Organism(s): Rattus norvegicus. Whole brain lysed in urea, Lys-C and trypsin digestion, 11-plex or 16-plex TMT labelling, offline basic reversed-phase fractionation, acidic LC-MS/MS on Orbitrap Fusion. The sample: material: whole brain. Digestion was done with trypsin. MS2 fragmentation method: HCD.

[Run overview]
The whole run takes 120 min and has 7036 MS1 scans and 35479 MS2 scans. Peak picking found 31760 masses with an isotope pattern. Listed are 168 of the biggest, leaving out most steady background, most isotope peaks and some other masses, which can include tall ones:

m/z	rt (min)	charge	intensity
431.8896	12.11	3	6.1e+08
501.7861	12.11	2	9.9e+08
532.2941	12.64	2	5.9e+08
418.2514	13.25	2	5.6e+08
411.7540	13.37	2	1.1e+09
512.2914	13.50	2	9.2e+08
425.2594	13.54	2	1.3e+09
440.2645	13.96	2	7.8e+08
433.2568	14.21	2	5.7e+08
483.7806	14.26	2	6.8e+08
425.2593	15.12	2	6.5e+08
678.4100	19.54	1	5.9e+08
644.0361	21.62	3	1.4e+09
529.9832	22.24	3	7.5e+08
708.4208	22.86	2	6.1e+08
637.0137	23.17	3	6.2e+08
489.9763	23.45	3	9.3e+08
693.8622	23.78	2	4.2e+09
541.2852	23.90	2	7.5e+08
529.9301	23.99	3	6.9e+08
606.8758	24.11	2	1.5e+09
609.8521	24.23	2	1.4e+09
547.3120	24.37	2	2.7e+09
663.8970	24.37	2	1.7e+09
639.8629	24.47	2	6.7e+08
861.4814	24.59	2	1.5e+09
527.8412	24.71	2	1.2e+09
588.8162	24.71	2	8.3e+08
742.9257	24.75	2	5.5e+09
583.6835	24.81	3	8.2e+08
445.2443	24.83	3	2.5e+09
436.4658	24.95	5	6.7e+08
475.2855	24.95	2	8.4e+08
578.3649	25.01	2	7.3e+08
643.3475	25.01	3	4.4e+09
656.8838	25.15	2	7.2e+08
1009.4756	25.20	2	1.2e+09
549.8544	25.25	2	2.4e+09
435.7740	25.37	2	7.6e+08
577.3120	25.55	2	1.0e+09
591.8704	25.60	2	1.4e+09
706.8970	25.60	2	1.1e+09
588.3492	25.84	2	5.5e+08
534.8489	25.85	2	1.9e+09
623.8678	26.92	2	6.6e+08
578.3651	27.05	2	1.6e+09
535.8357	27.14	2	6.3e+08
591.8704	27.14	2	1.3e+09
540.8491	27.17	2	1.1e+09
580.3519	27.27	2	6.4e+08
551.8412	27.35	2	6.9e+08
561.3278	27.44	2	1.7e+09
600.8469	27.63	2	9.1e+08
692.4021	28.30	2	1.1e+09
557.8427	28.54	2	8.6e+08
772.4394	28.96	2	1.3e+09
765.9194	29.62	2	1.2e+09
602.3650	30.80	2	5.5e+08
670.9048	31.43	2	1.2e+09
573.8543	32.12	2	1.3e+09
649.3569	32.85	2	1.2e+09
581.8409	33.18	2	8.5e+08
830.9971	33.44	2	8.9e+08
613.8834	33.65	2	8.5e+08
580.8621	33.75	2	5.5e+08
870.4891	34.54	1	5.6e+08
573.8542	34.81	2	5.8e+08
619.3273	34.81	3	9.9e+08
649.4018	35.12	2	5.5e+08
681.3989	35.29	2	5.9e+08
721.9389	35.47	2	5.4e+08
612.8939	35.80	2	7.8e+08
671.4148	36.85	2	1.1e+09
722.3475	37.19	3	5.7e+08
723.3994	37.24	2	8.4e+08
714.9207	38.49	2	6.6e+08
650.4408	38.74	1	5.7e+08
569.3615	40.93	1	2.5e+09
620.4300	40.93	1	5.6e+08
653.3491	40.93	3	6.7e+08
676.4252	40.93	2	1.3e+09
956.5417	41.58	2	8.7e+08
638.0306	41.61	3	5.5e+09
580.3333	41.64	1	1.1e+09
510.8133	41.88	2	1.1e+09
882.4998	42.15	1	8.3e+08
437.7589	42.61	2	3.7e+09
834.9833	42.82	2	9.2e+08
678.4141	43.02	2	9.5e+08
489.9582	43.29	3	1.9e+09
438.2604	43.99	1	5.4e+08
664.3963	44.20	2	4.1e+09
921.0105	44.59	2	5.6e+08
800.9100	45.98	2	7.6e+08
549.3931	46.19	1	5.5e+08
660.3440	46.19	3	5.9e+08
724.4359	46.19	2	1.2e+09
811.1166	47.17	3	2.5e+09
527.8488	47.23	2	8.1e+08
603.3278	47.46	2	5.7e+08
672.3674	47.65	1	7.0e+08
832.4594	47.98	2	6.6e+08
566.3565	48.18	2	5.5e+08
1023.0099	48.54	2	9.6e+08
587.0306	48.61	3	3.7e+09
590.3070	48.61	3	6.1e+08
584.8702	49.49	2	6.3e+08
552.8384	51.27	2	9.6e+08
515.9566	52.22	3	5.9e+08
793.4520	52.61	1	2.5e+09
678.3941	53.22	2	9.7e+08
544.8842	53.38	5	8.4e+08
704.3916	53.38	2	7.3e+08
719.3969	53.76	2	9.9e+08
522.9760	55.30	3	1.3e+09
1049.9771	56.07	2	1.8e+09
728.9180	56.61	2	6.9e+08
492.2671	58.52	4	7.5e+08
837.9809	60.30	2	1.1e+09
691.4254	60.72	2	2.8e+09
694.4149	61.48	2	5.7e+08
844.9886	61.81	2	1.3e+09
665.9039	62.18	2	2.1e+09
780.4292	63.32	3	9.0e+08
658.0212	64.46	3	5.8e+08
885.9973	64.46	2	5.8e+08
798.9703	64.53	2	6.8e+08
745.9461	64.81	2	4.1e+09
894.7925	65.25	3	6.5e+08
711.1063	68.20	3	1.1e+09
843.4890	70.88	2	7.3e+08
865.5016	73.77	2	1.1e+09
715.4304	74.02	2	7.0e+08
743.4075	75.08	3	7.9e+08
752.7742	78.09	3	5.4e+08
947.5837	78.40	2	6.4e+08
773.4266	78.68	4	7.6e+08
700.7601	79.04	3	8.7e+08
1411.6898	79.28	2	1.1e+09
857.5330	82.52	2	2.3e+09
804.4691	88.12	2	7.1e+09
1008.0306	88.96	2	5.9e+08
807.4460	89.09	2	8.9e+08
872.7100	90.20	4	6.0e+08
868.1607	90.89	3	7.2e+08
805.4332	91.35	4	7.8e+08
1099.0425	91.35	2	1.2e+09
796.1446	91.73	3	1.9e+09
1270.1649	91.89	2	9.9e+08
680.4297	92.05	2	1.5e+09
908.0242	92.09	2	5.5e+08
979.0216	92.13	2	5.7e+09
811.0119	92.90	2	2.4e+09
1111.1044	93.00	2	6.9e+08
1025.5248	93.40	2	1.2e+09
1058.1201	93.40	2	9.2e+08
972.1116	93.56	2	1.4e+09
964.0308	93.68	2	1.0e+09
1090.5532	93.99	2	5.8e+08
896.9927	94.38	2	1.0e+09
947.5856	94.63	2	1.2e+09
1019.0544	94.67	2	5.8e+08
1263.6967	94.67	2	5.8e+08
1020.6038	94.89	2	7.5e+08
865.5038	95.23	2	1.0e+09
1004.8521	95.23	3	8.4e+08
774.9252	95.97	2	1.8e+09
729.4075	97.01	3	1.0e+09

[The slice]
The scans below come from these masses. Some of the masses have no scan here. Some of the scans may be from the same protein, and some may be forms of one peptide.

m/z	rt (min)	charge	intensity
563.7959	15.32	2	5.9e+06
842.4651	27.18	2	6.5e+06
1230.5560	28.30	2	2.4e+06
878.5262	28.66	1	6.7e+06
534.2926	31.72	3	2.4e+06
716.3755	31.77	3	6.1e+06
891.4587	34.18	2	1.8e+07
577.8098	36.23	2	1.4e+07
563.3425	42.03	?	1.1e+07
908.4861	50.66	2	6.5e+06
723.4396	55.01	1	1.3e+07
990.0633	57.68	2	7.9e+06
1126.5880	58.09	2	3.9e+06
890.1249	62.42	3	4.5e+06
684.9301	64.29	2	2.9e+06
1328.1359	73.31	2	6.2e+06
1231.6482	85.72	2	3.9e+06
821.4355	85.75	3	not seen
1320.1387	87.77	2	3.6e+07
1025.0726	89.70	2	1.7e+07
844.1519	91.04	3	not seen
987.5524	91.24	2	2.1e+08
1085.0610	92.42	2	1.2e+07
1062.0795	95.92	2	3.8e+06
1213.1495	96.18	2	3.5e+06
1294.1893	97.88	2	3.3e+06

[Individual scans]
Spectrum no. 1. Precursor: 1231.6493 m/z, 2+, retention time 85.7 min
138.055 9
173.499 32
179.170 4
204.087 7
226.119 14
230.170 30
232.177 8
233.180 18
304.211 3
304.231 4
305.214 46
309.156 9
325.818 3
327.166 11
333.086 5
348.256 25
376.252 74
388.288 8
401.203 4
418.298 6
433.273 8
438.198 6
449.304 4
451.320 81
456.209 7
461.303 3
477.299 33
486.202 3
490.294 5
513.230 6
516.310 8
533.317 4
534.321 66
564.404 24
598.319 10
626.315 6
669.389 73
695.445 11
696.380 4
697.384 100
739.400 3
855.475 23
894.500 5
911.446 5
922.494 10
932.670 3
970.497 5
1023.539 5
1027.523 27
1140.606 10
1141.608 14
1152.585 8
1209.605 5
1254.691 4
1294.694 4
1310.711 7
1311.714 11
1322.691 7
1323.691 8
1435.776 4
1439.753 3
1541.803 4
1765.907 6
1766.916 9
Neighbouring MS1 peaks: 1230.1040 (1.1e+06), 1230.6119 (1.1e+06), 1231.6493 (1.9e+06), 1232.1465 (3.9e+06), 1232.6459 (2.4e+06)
Suggested sequence: [+304.2071]-ATGYPQTEGLLGDC[+57.0215]MLK[+304.2071] [99%]
Protein: Endophilin-A3 (Sh3gl3, O35180)
Ions assigned: 226.119 int PQ; 305.214 cleaved tag; 309.156 int PQT-H2O; 327.166 int PQT; 333.086 int GDC[+57.0215]; 348.256 a1; 376.252 b1; 401.203 int TEGL; 449.304 a2; 451.320 y1; 456.209 int PQTE; 477.299 b2; 513.230 int PQTEG; 516.310 b3-H2O; 534.321 b3; 564.404 y2; 626.315 int PQTEGL; 669.389 a4; 695.445 y3; 697.384 b4; 855.475 y4; 894.500 a6; 922.494 b6; 970.497 y5; 1023.539 b7; 1027.523 y6; 1140.606 y7; 1141.608 y7 M+1; 1152.585 b8; 1209.605 b9; 1294.694 a10; 1310.711 y9; 1311.714 y9 M+1; 1322.691 b10; 1323.691 b10 M+1; 1435.776 b11; 1439.753 y10; 1765.907 y13; 1766.916 y13 M+1

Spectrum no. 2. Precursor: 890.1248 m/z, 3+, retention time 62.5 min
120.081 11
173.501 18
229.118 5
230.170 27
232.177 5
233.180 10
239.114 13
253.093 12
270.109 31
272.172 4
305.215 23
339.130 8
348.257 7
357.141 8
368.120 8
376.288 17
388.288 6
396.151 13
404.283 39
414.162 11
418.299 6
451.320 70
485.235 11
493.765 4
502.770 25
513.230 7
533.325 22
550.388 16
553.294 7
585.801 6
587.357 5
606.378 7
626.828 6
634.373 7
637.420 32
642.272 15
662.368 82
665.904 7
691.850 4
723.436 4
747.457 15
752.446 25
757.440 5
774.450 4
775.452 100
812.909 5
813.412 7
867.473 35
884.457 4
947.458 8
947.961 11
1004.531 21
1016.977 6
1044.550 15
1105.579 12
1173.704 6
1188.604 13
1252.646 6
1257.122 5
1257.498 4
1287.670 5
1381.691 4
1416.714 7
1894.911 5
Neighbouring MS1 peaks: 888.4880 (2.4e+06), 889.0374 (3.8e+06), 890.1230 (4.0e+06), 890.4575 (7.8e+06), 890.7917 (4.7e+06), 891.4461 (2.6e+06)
Suggested sequence: [+304.2071]-VEELPGDSGVEFTHDDSVK[+304.2071] [99%]
Protein: F-box protein 2 (Fbxo2, A0A8I6A9Y7)
Ions assigned: 120.081 immonium F; 229.118 int VE; 239.114 int TH; 253.093 int HD; 270.109 int PGD; 305.215 cleaved tag; 357.141 int PGDS; 368.120 int HDD; 376.288 a1; 404.283 b1; 414.162 int PGDSG; 451.320 y1; 493.765 y6-H2O++; 502.770 y6++; 513.230 int PGDSGV; 533.325 b2; 550.388 y2; 553.294 y7++; 626.828 y8++; 634.373 a3; 637.420 y3; 662.368 b3; 747.457 a4; 752.446 y4; 757.440 b4-H2O; 775.452 b4; 812.909 y12++; 813.412 y12++ M+1; 867.473 y5; 947.458 y15++; 947.961 y15++ M+1; 1004.531 y6; 1044.550 b7; 1105.579 y7; 1188.604 b9; 1252.646 y8; 1287.670 b10; 1381.691 y9; 1416.714 b11

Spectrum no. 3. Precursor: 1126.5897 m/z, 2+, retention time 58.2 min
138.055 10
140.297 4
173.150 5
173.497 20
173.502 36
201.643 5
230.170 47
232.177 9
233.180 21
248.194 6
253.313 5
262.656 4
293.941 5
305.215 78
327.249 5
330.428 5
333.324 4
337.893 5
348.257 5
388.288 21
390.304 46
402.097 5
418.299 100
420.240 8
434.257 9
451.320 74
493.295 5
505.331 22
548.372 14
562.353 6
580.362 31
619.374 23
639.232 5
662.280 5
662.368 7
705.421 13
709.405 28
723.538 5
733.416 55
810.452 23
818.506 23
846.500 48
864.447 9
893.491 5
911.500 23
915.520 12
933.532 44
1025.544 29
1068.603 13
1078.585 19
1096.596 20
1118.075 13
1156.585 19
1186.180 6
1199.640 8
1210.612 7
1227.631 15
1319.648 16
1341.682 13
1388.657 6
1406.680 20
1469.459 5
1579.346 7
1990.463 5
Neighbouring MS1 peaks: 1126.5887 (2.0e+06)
Suggested sequence: [+304.2071]-ISNNLSYMNTTEEK[+304.2071] [99%]
Protein: ubiquitinyl hydrolase 1 (Usp32, A0ABK0LXJ2)
Ions assigned: 305.215 cleaved tag; 390.304 a1; 418.299 b1; 451.320 y1; 505.331 b2; 562.353 y2-H2O; 580.362 y2; 619.374 b3; 705.421 a4; 709.405 y3; 733.416 b4; 810.452 y4; 818.506 a5; 846.500 b5; 893.491 y5-H2O; 911.500 y5; 915.520 b6-H2O; 933.532 b6; 1025.544 y6; 1068.603 a7; 1078.585 b7-H2O; 1096.596 b7; 1118.075 precursor-NH3++; 1156.585 y7; 1199.640 a8; 1210.612 b8-NH3; 1227.631 b8; 1319.648 y8; 1341.682 b9; 1388.657 y9-H2O; 1406.680 y9

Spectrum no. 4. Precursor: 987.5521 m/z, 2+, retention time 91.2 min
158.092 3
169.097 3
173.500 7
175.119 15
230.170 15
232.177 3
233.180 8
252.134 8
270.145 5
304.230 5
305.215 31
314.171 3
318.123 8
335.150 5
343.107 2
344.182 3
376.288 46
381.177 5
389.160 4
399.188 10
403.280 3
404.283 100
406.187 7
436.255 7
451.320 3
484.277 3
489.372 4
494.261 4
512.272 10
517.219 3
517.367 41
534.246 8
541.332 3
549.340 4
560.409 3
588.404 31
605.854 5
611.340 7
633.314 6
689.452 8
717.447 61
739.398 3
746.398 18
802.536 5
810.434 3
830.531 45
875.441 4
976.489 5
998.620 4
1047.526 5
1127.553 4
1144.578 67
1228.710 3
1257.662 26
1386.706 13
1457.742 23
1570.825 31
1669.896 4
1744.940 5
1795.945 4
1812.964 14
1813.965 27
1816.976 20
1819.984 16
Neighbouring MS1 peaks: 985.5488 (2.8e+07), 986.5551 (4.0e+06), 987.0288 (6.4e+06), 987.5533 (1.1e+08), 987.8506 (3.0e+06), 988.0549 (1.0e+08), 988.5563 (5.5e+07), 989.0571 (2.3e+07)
Suggested sequence: [+304.2071]-VLAELPATELVQAC[+57.0215]R [99%]
Protein: F-box protein 2 (Fbxo2, A0A8I6A9Y7)
Ions assigned: 158.092 y1-NH3; 169.097 int PA; 175.119 y1; 252.134 int PAT-H2O; 270.145 int PAT; 305.215 cleaved tag; 314.171 int LAE; 318.123 y2-NH3; 335.150 y2; 344.182 int TEL; 376.288 a1; 389.160 y3-NH3; 399.188 int PATE; 404.283 b1; 406.187 y3; 489.372 a2; 512.272 int PATEL; 517.219 y4-NH3; 517.367 b2; 534.246 y4; 560.409 a3; 588.404 b3; 611.340 int PATELV; 633.314 y5; 689.452 a4; 717.447 b4; 746.398 y6; 802.536 a5; 830.531 b5; 875.441 y7; 976.489 y8; 998.620 b7; 1047.526 y9; 1127.553 y10-NH3; 1144.578 y10; 1228.710 b9; 1257.662 y11; 1386.706 y12; 1457.742 y13; 1570.825 y14

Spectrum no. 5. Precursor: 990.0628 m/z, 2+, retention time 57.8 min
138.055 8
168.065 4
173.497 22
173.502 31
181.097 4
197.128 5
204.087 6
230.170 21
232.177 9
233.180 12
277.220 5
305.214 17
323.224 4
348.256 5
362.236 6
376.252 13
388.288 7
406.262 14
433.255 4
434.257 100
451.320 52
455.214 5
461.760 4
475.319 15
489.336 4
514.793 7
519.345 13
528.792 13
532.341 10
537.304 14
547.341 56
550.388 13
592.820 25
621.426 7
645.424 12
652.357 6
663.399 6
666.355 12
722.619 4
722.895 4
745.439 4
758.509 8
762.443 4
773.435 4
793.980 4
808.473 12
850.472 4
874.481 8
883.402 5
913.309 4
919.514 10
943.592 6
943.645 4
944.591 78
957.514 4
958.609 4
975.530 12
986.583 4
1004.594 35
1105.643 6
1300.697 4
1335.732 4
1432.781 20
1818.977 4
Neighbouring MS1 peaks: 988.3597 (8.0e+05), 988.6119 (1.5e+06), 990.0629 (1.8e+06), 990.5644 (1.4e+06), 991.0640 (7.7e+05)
Suggested sequence: [+304.2071]-EIPETTPVEEVK[+304.2071] [99%]
Protein: La ribonucleoprotein 4 (Larp4, A0A8I6ABX4)
Ions assigned: 197.128 int PV; 305.214 cleaved tag; 406.262 a1; 434.257 b1; 451.320 y1; 455.214 int PVEE; 519.345 a2; 547.341 b2; 550.388 y2; 745.439 a4; 773.435 b4; 808.473 y4; 874.481 b5; 957.514 b6-H2O; 975.530 b6; 986.583 y6-H2O; 1004.594 y6; 1105.643 y7; 1300.697 b9; 1335.732 y9; 1432.781 y10

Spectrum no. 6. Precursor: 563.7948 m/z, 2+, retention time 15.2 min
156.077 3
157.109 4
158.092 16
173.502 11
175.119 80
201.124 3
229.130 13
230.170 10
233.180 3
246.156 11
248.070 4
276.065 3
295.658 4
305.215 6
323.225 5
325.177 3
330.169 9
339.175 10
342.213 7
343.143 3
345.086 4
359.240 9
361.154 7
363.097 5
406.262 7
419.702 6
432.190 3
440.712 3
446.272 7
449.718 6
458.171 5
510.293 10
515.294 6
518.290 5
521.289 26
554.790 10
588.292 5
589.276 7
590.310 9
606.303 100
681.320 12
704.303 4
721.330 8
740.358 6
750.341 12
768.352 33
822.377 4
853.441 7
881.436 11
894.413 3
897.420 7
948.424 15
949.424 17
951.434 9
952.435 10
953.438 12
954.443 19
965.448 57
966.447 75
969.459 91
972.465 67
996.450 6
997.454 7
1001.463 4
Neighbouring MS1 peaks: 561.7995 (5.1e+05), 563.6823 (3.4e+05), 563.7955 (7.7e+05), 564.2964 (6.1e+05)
Suggested sequence: [+304.2071]-TDC[+57.0215]SLAR [99%]
Protein: SLIT-ROBO Rho GTPase-activating protein 2 (Srgap2, D4A208)
Ions assigned: 157.109 y1-H2O; 158.092 y1-NH3; 175.119 y1; 229.130 y2-NH3; 246.156 y2; 305.215 cleaved tag; 342.213 y3-NH3; 343.143 int C[+57.0215]SL-H2O; 345.086 int DC[+57.0215]S-H2O; 359.240 y3; 361.154 int C[+57.0215]SL; 363.097 int DC[+57.0215]S; 406.262 b1; 432.190 int C[+57.0215]SLA; 446.272 y4; 521.289 b2; 554.790 precursor-H2O++; 588.292 y5-H2O; 589.276 y5-NH3; 606.303 y5; 681.320 b3; 704.303 y6-NH3; 721.330 y6; 740.358 a4; 750.341 b4-H2O; 768.352 b4; 853.441 a5; 881.436 b5

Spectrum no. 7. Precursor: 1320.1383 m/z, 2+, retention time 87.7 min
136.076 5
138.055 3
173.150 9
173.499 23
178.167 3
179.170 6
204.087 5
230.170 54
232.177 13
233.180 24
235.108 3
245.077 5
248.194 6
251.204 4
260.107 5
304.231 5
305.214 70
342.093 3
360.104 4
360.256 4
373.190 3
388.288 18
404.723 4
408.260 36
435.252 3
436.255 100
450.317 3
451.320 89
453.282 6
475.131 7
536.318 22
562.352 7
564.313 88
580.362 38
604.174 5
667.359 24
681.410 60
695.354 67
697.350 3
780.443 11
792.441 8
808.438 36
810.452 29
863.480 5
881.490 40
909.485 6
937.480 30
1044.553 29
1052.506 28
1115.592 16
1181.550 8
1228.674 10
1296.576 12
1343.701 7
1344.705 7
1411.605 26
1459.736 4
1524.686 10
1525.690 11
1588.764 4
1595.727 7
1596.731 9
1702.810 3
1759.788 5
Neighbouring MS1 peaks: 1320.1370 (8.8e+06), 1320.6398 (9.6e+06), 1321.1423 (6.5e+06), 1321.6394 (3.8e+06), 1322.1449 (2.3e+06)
Suggested sequence: [+304.2071]-MQMLEDEDDLAYAETEK[+304.2071] [99%]
Protein: Cytoplasmic dynein 1 heavy chain 1 (Dync1h1, P38650)
Ions assigned: 136.076 immonium Y; 235.108 int AY; 245.077 int ED; 260.107 int QM; 305.214 cleaved tag; 342.093 int DED-H2O; 360.104 int DED; 373.190 int QML; 408.260 a1; 436.255 b1; 451.320 y1; 475.131 int DEDD; 536.318 a2; 562.352 y2-H2O; 564.313 b2; 580.362 y2; 667.359 a3; 681.410 y3; 695.354 b3; 780.443 a4; 792.441 y4-H2O; 808.438 b4; 810.452 y4; 863.480 y5-H2O; 881.490 y5; 909.485 a5; 937.480 b5; 1044.553 y6; 1052.506 b6; 1115.592 y7; 1181.550 b7; 1228.674 y8; 1296.576 b8; 1343.701 y9; 1344.705 y9 M+1; 1411.605 b9; 1524.686 b10; 1525.690 b10 M+1; 1595.727 b11; 1596.731 b11 M+1; 1702.810 y12

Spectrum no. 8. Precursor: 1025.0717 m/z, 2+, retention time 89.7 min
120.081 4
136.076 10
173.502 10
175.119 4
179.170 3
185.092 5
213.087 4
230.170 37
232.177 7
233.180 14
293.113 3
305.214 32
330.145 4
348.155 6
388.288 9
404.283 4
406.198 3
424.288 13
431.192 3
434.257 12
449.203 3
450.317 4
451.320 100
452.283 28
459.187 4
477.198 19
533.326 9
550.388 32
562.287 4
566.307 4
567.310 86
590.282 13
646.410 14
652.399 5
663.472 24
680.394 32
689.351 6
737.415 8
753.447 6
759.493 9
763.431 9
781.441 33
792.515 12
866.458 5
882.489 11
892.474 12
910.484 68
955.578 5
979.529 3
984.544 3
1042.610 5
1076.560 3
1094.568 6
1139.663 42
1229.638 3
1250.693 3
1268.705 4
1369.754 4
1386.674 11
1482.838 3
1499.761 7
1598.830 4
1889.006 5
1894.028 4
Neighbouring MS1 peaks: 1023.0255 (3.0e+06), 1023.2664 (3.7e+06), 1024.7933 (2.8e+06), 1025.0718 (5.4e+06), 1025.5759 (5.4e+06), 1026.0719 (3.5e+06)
Suggested sequence: [+304.2071]-FDLTEPSYELVK[+304.2071] [99%]
Protein: Teneurin transmembrane protein 3 (Tenm3, A0ABK0M886)
Ions assigned: 120.081 immonium F; 136.076 immonium Y; 185.092 int PS; 293.113 int YE; 305.214 cleaved tag; 330.145 int PSY-H2O; 348.155 int PSY; 406.198 int YEL; 424.288 a1; 451.320 y1; 452.283 b1; 477.198 int EPSY; 550.388 y2; 567.310 b2; 590.282 int PSYEL; 652.399 a3; 663.472 y3; 680.394 b3; 689.351 int PSYELV; 753.447 a4; 763.431 b4-H2O; 781.441 b4; 792.515 y4; 882.489 a5; 892.474 b5-H2O; 910.484 b5; 955.578 y5; 1042.610 y6; 1076.560 b7-H2O; 1094.568 b7; 1139.663 y7; 1250.693 y8-H2O; 1268.705 y8; 1369.754 y9; 1386.674 b9; 1482.838 y10; 1499.761 b10; 1598.830 b11

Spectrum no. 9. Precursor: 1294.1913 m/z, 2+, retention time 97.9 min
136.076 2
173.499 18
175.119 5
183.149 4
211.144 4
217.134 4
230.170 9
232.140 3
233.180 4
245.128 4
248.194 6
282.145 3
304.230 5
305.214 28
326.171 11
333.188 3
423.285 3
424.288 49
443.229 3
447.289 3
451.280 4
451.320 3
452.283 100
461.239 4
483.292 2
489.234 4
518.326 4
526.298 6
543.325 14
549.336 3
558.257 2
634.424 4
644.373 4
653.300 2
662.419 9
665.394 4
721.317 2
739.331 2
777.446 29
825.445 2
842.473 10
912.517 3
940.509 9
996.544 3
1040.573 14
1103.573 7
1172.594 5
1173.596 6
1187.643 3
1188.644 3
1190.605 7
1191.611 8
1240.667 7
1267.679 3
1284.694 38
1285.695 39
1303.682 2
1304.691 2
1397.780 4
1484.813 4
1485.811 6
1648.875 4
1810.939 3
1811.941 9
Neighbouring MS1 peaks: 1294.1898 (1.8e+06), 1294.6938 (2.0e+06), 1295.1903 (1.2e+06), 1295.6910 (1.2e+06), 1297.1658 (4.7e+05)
Suggested sequence: [+304.2071]-FPLDYYSIPFPTPTTPLTGR [99%]
Protein: Ubiquitin associated protein 2-like (Ubap2l, A0A8I5ZUK2)
Ions assigned: 136.076 immonium Y; 175.119 y1; 183.149 int PL-CO; 211.144 int PL; 217.134 int PF-CO; 232.140 y2; 245.128 int PF; 305.214 cleaved tag; 326.171 int PLD; 333.188 y3; 424.288 a1; 443.229 int PFPT; 452.283 b1; 461.239 int YSIP; 489.234 int PLDY; 526.298 y5-NH3; 543.325 y5; 549.336 b2; 634.424 a3; 644.373 y6; 662.419 b3; 739.331 int PLDYYS; 777.446 b4; 825.445 y8-NH3; 842.473 y8; 912.517 a5; 940.509 b5; 1040.573 y10; 1103.573 b6; 1172.594 b7-H2O; 1173.596 b7-H2O M+1; 1187.643 y11; 1188.644 y11 M+1; 1190.605 b7; 1191.611 b7 M+1; 1267.679 y12-NH3; 1284.694 y12; 1285.695 y12 M+1; 1303.682 b8; 1304.691 b8 M+1; 1397.780 y13; 1484.813 y14; 1485.811 y14 M+1; 1810.939 y16

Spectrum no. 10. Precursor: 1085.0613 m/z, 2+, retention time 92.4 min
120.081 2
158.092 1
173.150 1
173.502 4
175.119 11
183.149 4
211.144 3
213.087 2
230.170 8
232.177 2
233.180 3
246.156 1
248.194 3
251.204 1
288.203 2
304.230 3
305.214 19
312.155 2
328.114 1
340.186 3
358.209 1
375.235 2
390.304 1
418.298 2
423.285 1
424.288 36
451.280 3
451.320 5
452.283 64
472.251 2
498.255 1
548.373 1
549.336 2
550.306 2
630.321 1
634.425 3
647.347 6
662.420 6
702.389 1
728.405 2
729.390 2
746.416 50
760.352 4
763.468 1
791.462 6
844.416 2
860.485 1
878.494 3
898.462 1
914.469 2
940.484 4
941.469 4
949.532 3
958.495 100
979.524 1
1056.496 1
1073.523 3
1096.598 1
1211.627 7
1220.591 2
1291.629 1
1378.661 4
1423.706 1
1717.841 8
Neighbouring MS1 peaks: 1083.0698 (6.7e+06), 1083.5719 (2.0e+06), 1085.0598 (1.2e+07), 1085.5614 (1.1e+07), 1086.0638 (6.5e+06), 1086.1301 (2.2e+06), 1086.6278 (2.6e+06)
Suggested sequence: [+304.2071]-FPLESAFDPDVGTNSLR [99%]
Protein: Protocadherin 10 (Pcdh10, D3ZRX7)
Ions assigned: 120.081 immonium F; 158.092 y1-NH3; 175.119 y1; 183.149 int PL-CO; 211.144 int PL; 213.087 int DP; 288.203 y2; 305.214 cleaved tag; 312.155 int PDV; 328.114 int DPD; 340.186 int PLE; 358.209 y3-NH3; 375.235 y3; 424.288 a1; 452.283 b1; 472.251 y4-NH3; 498.255 int PLESA; 549.336 b2; 630.321 y6-NH3; 634.425 a3; 647.347 y6; 662.420 b3; 728.405 y7-H2O; 729.390 y7-NH3; 746.416 y7; 763.468 a4; 791.462 b4; 844.416 y8-NH3; 860.485 b5-H2O; 878.494 b5; 940.484 y9-H2O; 941.469 y9-NH3; 949.532 b6; 958.495 y9; 1056.496 y10-NH3; 1073.523 y10; 1096.598 b7; 1211.627 b8; 1220.591 y11; 1291.629 y12; 1378.661 y13; 1423.706 b10; 1717.841 y16

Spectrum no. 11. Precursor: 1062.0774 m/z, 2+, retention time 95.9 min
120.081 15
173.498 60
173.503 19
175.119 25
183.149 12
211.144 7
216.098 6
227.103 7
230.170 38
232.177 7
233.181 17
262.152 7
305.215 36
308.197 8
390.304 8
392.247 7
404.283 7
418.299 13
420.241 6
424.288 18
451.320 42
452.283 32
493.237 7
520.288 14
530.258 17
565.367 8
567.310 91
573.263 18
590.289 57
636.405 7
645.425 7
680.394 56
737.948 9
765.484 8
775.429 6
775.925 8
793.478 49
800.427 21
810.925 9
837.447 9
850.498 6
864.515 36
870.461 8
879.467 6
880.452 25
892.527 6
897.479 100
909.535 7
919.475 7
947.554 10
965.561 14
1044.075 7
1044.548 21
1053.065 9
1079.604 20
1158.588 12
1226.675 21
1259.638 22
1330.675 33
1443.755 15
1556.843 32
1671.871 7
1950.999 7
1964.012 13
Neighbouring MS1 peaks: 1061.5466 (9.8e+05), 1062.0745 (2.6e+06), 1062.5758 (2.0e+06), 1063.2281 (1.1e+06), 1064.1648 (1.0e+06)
Suggested sequence: [+304.2071]-FDLLATNFPPLPGSSSR [99%]
Protein: La ribonucleoprotein 4 (Larp4, A0A8I6ABX4)
Ions assigned: 120.081 immonium F; 175.119 y1; 183.149 int PL-CO; 211.144 int PL; 216.098 int TN; 262.152 y2; 305.215 cleaved tag; 308.197 int PPL; 424.288 a1; 452.283 b1; 493.237 y5; 567.310 b2; 573.263 y6-NH3; 590.289 y6; 680.394 b3; 765.484 a4; 793.478 b4; 800.427 y8; 864.515 b5; 879.467 y9-H2O; 880.452 y9-NH3; 897.479 y9; 947.554 b6-H2O; 965.561 b6; 1044.548 y10; 1053.065 precursor-H2O++; 1079.604 b7; 1158.588 y11; 1226.675 b8; 1259.638 y12; 1330.675 y13; 1443.755 y14; 1556.843 y15; 1671.871 y16

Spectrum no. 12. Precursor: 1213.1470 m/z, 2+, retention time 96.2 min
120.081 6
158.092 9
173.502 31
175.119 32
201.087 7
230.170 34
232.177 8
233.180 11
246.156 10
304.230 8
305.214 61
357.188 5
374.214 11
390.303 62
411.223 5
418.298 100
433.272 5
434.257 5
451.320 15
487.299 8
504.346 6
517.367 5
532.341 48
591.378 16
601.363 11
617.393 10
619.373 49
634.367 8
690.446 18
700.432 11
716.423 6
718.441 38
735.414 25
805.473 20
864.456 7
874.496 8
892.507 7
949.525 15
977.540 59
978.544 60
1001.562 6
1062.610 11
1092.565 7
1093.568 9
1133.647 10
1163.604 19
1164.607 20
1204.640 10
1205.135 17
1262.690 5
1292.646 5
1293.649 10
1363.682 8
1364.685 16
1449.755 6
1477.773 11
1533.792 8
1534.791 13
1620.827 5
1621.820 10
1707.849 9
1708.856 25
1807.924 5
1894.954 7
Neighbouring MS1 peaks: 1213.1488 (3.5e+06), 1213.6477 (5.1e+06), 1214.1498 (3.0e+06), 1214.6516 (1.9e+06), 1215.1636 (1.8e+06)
Suggested sequence: [+304.2071]-INSVSSGLAEADLETFLQAR [99%]
Protein: Citramalyl-CoA lyase, mitochondrial (Clybl, Q5I0K3)
Ions assigned: 120.081 immonium F; 158.092 y1-NH3; 175.119 y1; 201.087 int AE; 246.156 y2; 305.214 cleaved tag; 357.188 y3-NH3; 374.214 y3; 390.303 a1; 418.298 b1; 487.299 y4; 504.346 a2; 532.341 b2; 591.378 a3; 601.363 b3-H2O; 619.373 b3; 634.367 y5; 690.446 a4; 700.432 b4-H2O; 718.441 b4; 735.414 y6; 805.473 b5; 864.456 y7; 874.496 b6-H2O; 892.507 b6; 949.525 b7; 977.540 y8; 978.544 y8 M+1; 1062.610 b8; 1092.565 y9; 1093.568 y9 M+1; 1133.647 b9; 1163.604 y10; 1164.607 y10 M+1; 1204.640 precursor-NH3++; 1205.135 precursor-NH3++ M+1; 1262.690 b10; 1292.646 y11; 1363.682 y12; 1533.792 y14; 1534.791 y14 M+1; 1620.827 y15; 1621.820 y15 M+1; 1707.849 y16

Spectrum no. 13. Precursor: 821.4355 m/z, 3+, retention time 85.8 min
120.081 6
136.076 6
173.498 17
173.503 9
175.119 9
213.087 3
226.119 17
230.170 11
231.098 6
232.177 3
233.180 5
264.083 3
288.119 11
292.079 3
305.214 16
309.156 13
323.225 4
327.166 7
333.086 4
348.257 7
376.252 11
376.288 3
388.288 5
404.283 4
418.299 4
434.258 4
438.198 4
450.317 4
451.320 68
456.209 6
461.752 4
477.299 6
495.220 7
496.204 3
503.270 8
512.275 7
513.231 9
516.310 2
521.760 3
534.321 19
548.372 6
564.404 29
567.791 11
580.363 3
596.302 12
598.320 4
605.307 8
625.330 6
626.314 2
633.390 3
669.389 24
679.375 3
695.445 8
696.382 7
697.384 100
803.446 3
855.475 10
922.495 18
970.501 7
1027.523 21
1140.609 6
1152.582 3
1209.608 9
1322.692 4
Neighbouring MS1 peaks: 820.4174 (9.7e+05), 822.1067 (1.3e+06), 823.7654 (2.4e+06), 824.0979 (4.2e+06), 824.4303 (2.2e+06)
Same neutral mass as scan 1, in a different charge state and at about the same time. Recurring here: scan 1's b10, y1, y2, y3, y4, y5, y6 and y7.
Suggested sequence: [+304.2071]-ATGYPQTEGLLGDC[+57.0215]MLK[+304.2071] [99%]
Protein: Endophilin-A3 (Sh3gl3, O35180)
Ions assigned: 136.076 immonium Y; 213.087 int TE-H2O; 226.119 int PQ; 231.098 int TE; 264.083 int C[+57.0215]M-CO; 288.119 int TEG; 292.079 int C[+57.0215]M; 305.214 cleaved tag; 309.156 int PQT-H2O; 327.166 int PQT; 333.086 int GDC[+57.0215]; 348.257 a1; 376.252 b1; 451.320 y1; 456.209 int PQTE; 477.299 b2; 513.231 int PQTEG; 516.310 b3-H2O; 534.321 b3; 564.404 y2; 626.314 int PQTEGL; 669.389 a4; 679.375 b4-H2O; 695.445 y3; 697.384 b4; 855.475 y4; 922.495 b6; 970.501 y5; 1027.523 y6; 1140.609 y7; 1152.582 b8; 1209.608 b9; 1322.692 b10

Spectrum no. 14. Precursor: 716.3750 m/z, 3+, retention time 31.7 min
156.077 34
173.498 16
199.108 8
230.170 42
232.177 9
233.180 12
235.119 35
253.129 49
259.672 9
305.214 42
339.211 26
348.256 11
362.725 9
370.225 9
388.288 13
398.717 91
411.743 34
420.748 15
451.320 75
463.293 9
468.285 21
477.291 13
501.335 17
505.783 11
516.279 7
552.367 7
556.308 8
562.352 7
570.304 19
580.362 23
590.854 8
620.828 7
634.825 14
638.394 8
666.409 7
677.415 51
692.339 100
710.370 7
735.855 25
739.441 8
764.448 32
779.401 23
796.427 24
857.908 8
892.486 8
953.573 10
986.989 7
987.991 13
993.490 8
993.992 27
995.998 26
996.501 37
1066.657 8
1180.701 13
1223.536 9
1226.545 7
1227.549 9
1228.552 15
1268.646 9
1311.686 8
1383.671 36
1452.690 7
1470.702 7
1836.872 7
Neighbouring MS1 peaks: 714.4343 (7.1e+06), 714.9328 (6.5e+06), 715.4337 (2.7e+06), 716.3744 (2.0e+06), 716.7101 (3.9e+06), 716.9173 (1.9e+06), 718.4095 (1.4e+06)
Suggested sequence: [+304.2071]-GRYDITEEDSPEK[+304.2071] [99%]
Protein: Phosphorylated adapter RNA export protein (Phax, Q63068)
Ions assigned: 259.672 b2++; 305.214 cleaved tag; 339.211 y3++; 398.717 b4++; 451.320 y1; 505.783 b6++; 562.352 y2-H2O; 570.304 b7++; 580.362 y2; 634.825 b8++; 677.415 y3; 692.339 b9++; 710.370 precursor-H2O+++; 735.855 b10++; 764.448 y4; 779.401 b4-NH3; 796.427 b4; 892.486 b5-NH3; 1268.646 b8; 1383.671 b9; 1452.690 b10-H2O; 1470.702 b10

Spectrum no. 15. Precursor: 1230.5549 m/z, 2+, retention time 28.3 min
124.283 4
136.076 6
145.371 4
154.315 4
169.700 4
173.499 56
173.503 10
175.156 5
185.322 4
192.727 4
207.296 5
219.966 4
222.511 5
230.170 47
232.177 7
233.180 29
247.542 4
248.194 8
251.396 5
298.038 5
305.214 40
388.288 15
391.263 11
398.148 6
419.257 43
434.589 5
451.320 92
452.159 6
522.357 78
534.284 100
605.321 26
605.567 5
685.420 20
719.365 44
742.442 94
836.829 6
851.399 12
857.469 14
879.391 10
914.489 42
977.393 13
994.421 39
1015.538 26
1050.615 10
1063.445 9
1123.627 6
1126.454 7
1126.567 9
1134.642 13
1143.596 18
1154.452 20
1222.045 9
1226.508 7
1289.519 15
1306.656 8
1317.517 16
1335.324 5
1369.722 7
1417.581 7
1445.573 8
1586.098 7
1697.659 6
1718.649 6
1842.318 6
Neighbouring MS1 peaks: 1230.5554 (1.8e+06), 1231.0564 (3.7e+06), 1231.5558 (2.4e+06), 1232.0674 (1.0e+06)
Suggested sequence: [+304.2071]-NDANC[+57.0215]DC[+57.0215]YQTGDGYAK[+304.2071] [99%]
Protein: Teneurin transmembrane protein 3 (Tenm3, A0ABK0M886)
Ions assigned: 136.076 immonium Y; 305.214 cleaved tag; 391.263 a1; 419.257 b1; 451.320 y1; 452.159 int C[+57.0215]YQ; 522.357 y2; 534.284 b2; 605.321 b3; 685.420 y3; 719.365 b4; 742.442 y4; 851.399 a5; 857.469 y5; 879.391 b5; 914.489 y6; 977.393 b6-NH3; 994.421 b6; 1015.538 y7; 1126.454 a7; 1126.567 y8-NH3; 1143.596 y8; 1154.452 b7; 1222.045 precursor-NH3++; 1289.519 a8; 1306.656 y9; 1317.517 b8; 1417.581 a9; 1445.573 b9

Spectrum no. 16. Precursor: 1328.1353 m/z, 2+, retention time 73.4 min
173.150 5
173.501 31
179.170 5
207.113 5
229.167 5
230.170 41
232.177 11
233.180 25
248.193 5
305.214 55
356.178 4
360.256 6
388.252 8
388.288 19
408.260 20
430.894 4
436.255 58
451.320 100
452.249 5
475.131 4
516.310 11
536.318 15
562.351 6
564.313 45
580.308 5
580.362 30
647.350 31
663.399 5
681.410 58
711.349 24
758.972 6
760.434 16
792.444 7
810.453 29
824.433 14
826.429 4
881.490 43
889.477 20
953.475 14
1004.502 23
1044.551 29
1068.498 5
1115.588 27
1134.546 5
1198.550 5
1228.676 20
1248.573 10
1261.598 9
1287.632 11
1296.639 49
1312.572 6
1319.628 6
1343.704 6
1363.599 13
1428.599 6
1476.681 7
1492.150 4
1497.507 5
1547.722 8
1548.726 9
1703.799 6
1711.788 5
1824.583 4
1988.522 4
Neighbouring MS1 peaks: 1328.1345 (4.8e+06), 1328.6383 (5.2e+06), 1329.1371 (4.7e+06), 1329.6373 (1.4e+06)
Relative to scan 7, this peptide measures about 15.99 Da heavier. Shared peaks include that scan's y2, y3, y4, y5, y6, y7, y8 and y9. Moved by the same mass: that scan's b3 to 711.349, b4 to 824.433, b5 to 953.475, b6 to 1068.498, b8 to 1312.572.
Suggested sequence: [+304.2071]-MQM[+15.9949]LEDEDDLAYAETEK[+304.2071] [70%]; alternatively [+304.2071]-M[+15.9949]QMLEDEDDLAYAETEK[+304.2071] [25%]
The doubt is over which residue is modified.
Protein: Cytoplasmic dynein 1 heavy chain 1 (Dync1h1, P38650)
Ions assigned (best match): 305.214 cleaved tag; 408.260 a1; 436.255 b1; 451.320 y1; 475.131 int DEDD; 536.318 a2; 562.351 y2-H2O; 564.313 b2; 580.362 y2; 647.350 b3-CH4SO; 663.399 y3-H2O; 681.410 y3; 711.349 b3; 760.434 b4-CH4SO; 792.444 y4-H2O; 810.453 y4; 824.433 b4; 881.490 y5; 889.477 b5-CH4SO; 953.475 b5; 1004.502 b6-CH4SO; 1044.551 y6; 1068.498 b6; 1115.588 y7; 1228.676 y8; 1248.573 b8-CH4SO; 1312.572 b8; 1319.628 precursor-NH3++; 1343.704 y9; 1363.599 b9-CH4SO; 1476.681 b10-CH4SO; 1547.722 b11-CH4SO; 1548.726 b11-CH4SO M+1

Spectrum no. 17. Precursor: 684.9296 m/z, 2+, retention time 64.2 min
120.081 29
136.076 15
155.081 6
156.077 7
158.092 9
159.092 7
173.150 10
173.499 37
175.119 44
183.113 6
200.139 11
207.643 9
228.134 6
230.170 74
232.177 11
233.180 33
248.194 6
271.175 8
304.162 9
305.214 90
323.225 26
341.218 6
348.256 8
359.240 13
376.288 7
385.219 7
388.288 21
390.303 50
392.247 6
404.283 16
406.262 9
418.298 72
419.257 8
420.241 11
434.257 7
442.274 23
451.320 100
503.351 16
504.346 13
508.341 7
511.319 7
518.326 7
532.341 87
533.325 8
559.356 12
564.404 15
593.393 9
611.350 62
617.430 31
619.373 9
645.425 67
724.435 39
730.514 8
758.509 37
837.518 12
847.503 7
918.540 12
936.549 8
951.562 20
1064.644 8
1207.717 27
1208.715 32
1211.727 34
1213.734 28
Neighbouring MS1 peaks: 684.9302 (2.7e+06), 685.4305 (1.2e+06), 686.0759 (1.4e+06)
Suggested sequence: [+304.2071]-LNIMAAK[+304.2071] [99%]
Protein: Catenin alpha-1 (Ctnna1, Q5U302)
Ions assigned: 305.214 cleaved tag; 390.303 a1; 418.298 b1; 451.320 y1; 504.346 a2; 532.341 b2; 593.393 y3; 617.430 a3; 645.425 b3; 724.435 y4; 837.518 y5; 847.503 b5; 918.540 b6; 951.562 y6

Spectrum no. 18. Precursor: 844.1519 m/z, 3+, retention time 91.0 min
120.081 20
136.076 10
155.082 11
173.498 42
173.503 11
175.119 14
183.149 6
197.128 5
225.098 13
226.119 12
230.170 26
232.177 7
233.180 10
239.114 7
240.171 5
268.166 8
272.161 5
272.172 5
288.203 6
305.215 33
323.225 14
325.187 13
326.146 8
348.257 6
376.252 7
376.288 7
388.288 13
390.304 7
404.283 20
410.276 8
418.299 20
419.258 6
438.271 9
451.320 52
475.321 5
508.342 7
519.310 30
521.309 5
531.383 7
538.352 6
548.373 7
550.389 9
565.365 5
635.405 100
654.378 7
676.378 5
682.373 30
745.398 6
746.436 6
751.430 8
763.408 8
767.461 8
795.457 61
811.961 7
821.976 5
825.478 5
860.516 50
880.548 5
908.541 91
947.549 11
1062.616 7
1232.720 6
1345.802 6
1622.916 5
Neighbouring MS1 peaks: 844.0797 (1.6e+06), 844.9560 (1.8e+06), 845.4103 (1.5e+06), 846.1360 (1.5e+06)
Suggested sequence: [+304.2071]-VDYLLPGLGLTHSPQPSK[+304.2071] [99%]
Protein: Disks large homolog 5 (Dlg5, A0A8I6GLX4)
Ions assigned: 136.076 immonium Y; 155.082 int PG; 225.098 int HS; 226.119 int PQ; 239.114 int TH; 268.166 int LPG; 272.161 int GLT; 305.215 cleaved tag; 325.187 int PGLG; 326.146 int THS; 376.288 a1; 404.283 b1; 438.271 int PGLGL; 451.320 y1; 519.310 b2; 538.352 y2; 635.405 y3; 654.378 a3; 682.373 b3; 746.436 y4-NH3; 767.461 a4; 795.457 b4; 811.961 y13++; 860.516 y5; 880.548 a5; 908.541 b5; 947.549 y6; 1062.616 b7; 1232.720 b9; 1345.802 b10; 1622.916 y13

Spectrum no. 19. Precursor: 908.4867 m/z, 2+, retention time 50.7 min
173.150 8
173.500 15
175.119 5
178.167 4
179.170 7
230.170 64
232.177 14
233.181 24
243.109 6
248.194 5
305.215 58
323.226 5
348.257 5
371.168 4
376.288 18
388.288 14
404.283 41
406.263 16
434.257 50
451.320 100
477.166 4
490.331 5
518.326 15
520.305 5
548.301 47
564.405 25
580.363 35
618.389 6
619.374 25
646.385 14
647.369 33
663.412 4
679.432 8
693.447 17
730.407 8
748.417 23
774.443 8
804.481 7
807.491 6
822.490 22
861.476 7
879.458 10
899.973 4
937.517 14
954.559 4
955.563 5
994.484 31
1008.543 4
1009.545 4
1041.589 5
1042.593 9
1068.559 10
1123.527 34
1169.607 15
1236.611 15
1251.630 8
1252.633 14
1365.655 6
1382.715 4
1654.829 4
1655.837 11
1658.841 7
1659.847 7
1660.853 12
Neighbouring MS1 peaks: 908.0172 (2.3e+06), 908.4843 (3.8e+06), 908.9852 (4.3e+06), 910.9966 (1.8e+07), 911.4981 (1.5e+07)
Suggested sequence: [+304.2071]-ENVTMDEIEK[+304.2071] [99%]
Protein: ATP-dependent translocase ABCB1 (Abcb1, P43245)
Ions assigned: 305.215 cleaved tag; 406.263 a1; 434.257 b1; 451.320 y1; 477.166 int TMDE; 520.305 a2; 548.301 b2; 580.363 y2; 619.374 a3; 647.369 b3; 693.447 y3; 730.407 b4-H2O; 748.417 b4; 804.481 y4-H2O; 822.490 y4; 879.458 b5; 899.973 precursor-NH3++; 937.517 y5; 994.484 b6; 1068.559 y6; 1123.527 b7; 1169.607 y7; 1236.611 b8; 1365.655 b9; 1382.715 y9

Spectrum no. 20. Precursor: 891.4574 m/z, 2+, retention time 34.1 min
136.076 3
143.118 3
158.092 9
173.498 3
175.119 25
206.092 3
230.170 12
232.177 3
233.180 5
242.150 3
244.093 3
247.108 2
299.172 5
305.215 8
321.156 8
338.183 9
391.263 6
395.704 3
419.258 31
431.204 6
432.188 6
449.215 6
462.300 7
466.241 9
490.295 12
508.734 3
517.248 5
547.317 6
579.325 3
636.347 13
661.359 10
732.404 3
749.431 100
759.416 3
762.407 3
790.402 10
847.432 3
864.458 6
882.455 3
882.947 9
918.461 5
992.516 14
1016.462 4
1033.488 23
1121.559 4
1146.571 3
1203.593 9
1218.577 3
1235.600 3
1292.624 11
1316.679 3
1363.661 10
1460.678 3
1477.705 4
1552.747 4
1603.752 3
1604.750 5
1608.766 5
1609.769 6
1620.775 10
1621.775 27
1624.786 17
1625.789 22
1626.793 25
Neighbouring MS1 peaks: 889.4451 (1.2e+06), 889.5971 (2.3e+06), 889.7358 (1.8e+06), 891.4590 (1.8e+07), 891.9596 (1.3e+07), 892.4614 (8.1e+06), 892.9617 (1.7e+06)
Suggested sequence: [+304.2071]-NAGNEQDLGIQYR [99%]
Protein: Catenin alpha-1 (Ctnna1, Q5U302)
Ions assigned: 136.076 immonium Y; 158.092 y1-NH3; 175.119 y1; 242.150 int IQ; 244.093 int NE; 299.172 int GIQ; 305.215 cleaved tag; 321.156 y2-NH3; 338.183 y2; 391.263 a1; 419.258 b1; 449.215 y3-NH3; 462.300 a2; 466.241 y3; 490.295 b2; 547.317 b3; 579.325 y4; 636.347 y5; 661.359 b4; 732.404 y6-NH3; 749.431 y6; 762.407 a5; 790.402 b5; 847.432 y7-NH3; 864.458 y7; 882.455 precursor-H2O++; 882.947 precursor-NH3++; 918.461 b6; 992.516 y8; 1016.462 b7-NH3; 1033.488 b7; 1121.559 y9; 1146.571 b8; 1203.593 b9; 1218.577 y10-NH3; 1235.600 y10; 1292.624 y11; 1316.679 b10; 1363.661 y12

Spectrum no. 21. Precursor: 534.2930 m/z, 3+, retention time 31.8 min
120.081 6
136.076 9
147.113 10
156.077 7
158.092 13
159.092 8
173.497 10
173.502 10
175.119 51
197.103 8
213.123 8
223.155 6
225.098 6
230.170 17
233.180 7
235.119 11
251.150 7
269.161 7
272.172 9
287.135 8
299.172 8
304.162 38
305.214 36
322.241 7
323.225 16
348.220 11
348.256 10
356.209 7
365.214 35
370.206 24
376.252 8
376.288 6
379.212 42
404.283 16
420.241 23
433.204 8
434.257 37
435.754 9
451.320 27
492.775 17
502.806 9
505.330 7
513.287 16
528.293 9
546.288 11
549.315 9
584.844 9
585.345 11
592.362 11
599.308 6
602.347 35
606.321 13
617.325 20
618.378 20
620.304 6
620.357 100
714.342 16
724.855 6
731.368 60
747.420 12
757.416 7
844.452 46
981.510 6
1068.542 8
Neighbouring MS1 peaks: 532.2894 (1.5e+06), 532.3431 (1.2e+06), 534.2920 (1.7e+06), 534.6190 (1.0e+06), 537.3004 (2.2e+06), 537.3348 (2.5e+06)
Suggested sequence: [+304.2071]-EVSHLNALEER [99%]
Protein: DNA polymerase delta catalytic subunit (Pold1, O54747)
Ions assigned: 158.092 y1-NH3; 175.119 y1; 197.103 int SH-CO; 223.155 int HL-CO; 225.098 int SH; 251.150 int HL; 287.135 y2-NH3; 299.172 int LNA; 304.162 y2; 305.214 cleaved tag; 370.206 b4-H2O++; 379.212 b4++; 433.204 y3; 434.257 b1; 435.754 b5++; 492.775 b6++; 505.330 a2; 528.293 b7++; 546.288 y4; 592.362 a3; 602.347 b3-H2O; 617.325 y5; 620.357 b3; 714.342 y6-NH3; 731.368 y6; 757.416 b4; 844.452 y7; 981.510 y8; 1068.542 y9

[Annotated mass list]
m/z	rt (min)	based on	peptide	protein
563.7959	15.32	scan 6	[+304.2071]-TDC[+57.0215]SLAR	Srgap2
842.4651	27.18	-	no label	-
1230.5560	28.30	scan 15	[+304.2071]-NDANC[+57.0215]DC[+57.0215]YQTGDGYAK[+304.2071]	Tenm3
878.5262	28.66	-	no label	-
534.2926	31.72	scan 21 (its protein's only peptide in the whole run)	[+304.2071]-EVSHLNALEER	Pold1 (rests on one peptide)
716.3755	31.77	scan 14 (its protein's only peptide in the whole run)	[+304.2071]-GRYDITEEDSPEK[+304.2071]	Phax (rests on one peptide)
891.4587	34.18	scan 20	[+304.2071]-NAGNEQDLGIQYR	Ctnna1
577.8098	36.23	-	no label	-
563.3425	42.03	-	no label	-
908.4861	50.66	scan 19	[+304.2071]-ENVTMDEIEK[+304.2071]	Abcb1
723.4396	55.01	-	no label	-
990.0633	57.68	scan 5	[+304.2071]-EIPETTPVEEVK[+304.2071]	Larp4
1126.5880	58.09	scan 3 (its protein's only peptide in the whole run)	[+304.2071]-ISNNLSYMNTTEEK[+304.2071]	Usp32 (rests on one peptide)
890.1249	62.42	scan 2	[+304.2071]-VEELPGDSGVEFTHDDSVK[+304.2071]	Fbxo2
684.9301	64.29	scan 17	[+304.2071]-LNIMAAK[+304.2071]	Ctnna1
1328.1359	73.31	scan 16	[+304.2071]-MQM[+15.9949]LEDEDDLAYAETEK[+304.2071] (site uncertain)	Dync1h1
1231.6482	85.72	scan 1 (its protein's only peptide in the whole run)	[+304.2071]-ATGYPQTEGLLGDC[+57.0215]MLK[+304.2071]	Sh3gl3 (rests on one peptide)
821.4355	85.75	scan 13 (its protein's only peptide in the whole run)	[+304.2071]-ATGYPQTEGLLGDC[+57.0215]MLK[+304.2071]	Sh3gl3 (rests on one peptide)
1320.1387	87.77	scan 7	[+304.2071]-MQMLEDEDDLAYAETEK[+304.2071]	Dync1h1
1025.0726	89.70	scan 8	[+304.2071]-FDLTEPSYELVK[+304.2071]	Tenm3
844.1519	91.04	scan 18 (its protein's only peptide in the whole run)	[+304.2071]-VDYLLPGLGLTHSPQPSK[+304.2071]	Dlg5 (rests on one peptide)
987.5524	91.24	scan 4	[+304.2071]-VLAELPATELVQAC[+57.0215]R	Fbxo2
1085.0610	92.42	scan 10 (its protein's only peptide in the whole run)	[+304.2071]-FPLESAFDPDVGTNSLR	Pcdh10 (rests on one peptide)
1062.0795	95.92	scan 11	[+304.2071]-FDLLATNFPPLPGSSSR	Larp4
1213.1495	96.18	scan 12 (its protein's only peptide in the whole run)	[+304.2071]-INSVSSGLAEADLETFLQAR	Clybl (rests on one peptide)
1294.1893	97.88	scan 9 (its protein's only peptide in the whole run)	[+304.2071]-FPLDYYSIPFPTPTTPLTGR	Ubap2l (rests on one peptide)

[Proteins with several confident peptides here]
- Scans 2 and 4: 2 peptides of F-box protein 2 (Fbxo2, A0A8I6A9Y7). These scans cover residues 158-172 and 248-266 of its 393 residues.
- Scans 5 and 11: 2 peptides of La ribonucleoprotein 4 (Larp4, A0A8I6ABX4). These scans cover residues 201-212 and 473-489 of its 722 residues.
- Scans 8 and 15: 2 peptides of Teneurin transmembrane protein 3 (Tenm3, A0ABK0M886). These scans cover residues 1473-1488 and 2450-2461 of its 2720 residues.
- Scans 17 and 20: 2 peptides of Catenin alpha-1 (Ctnna1, Q5U302). These scans cover residues 180-192 and 201-207 of its 922 residues.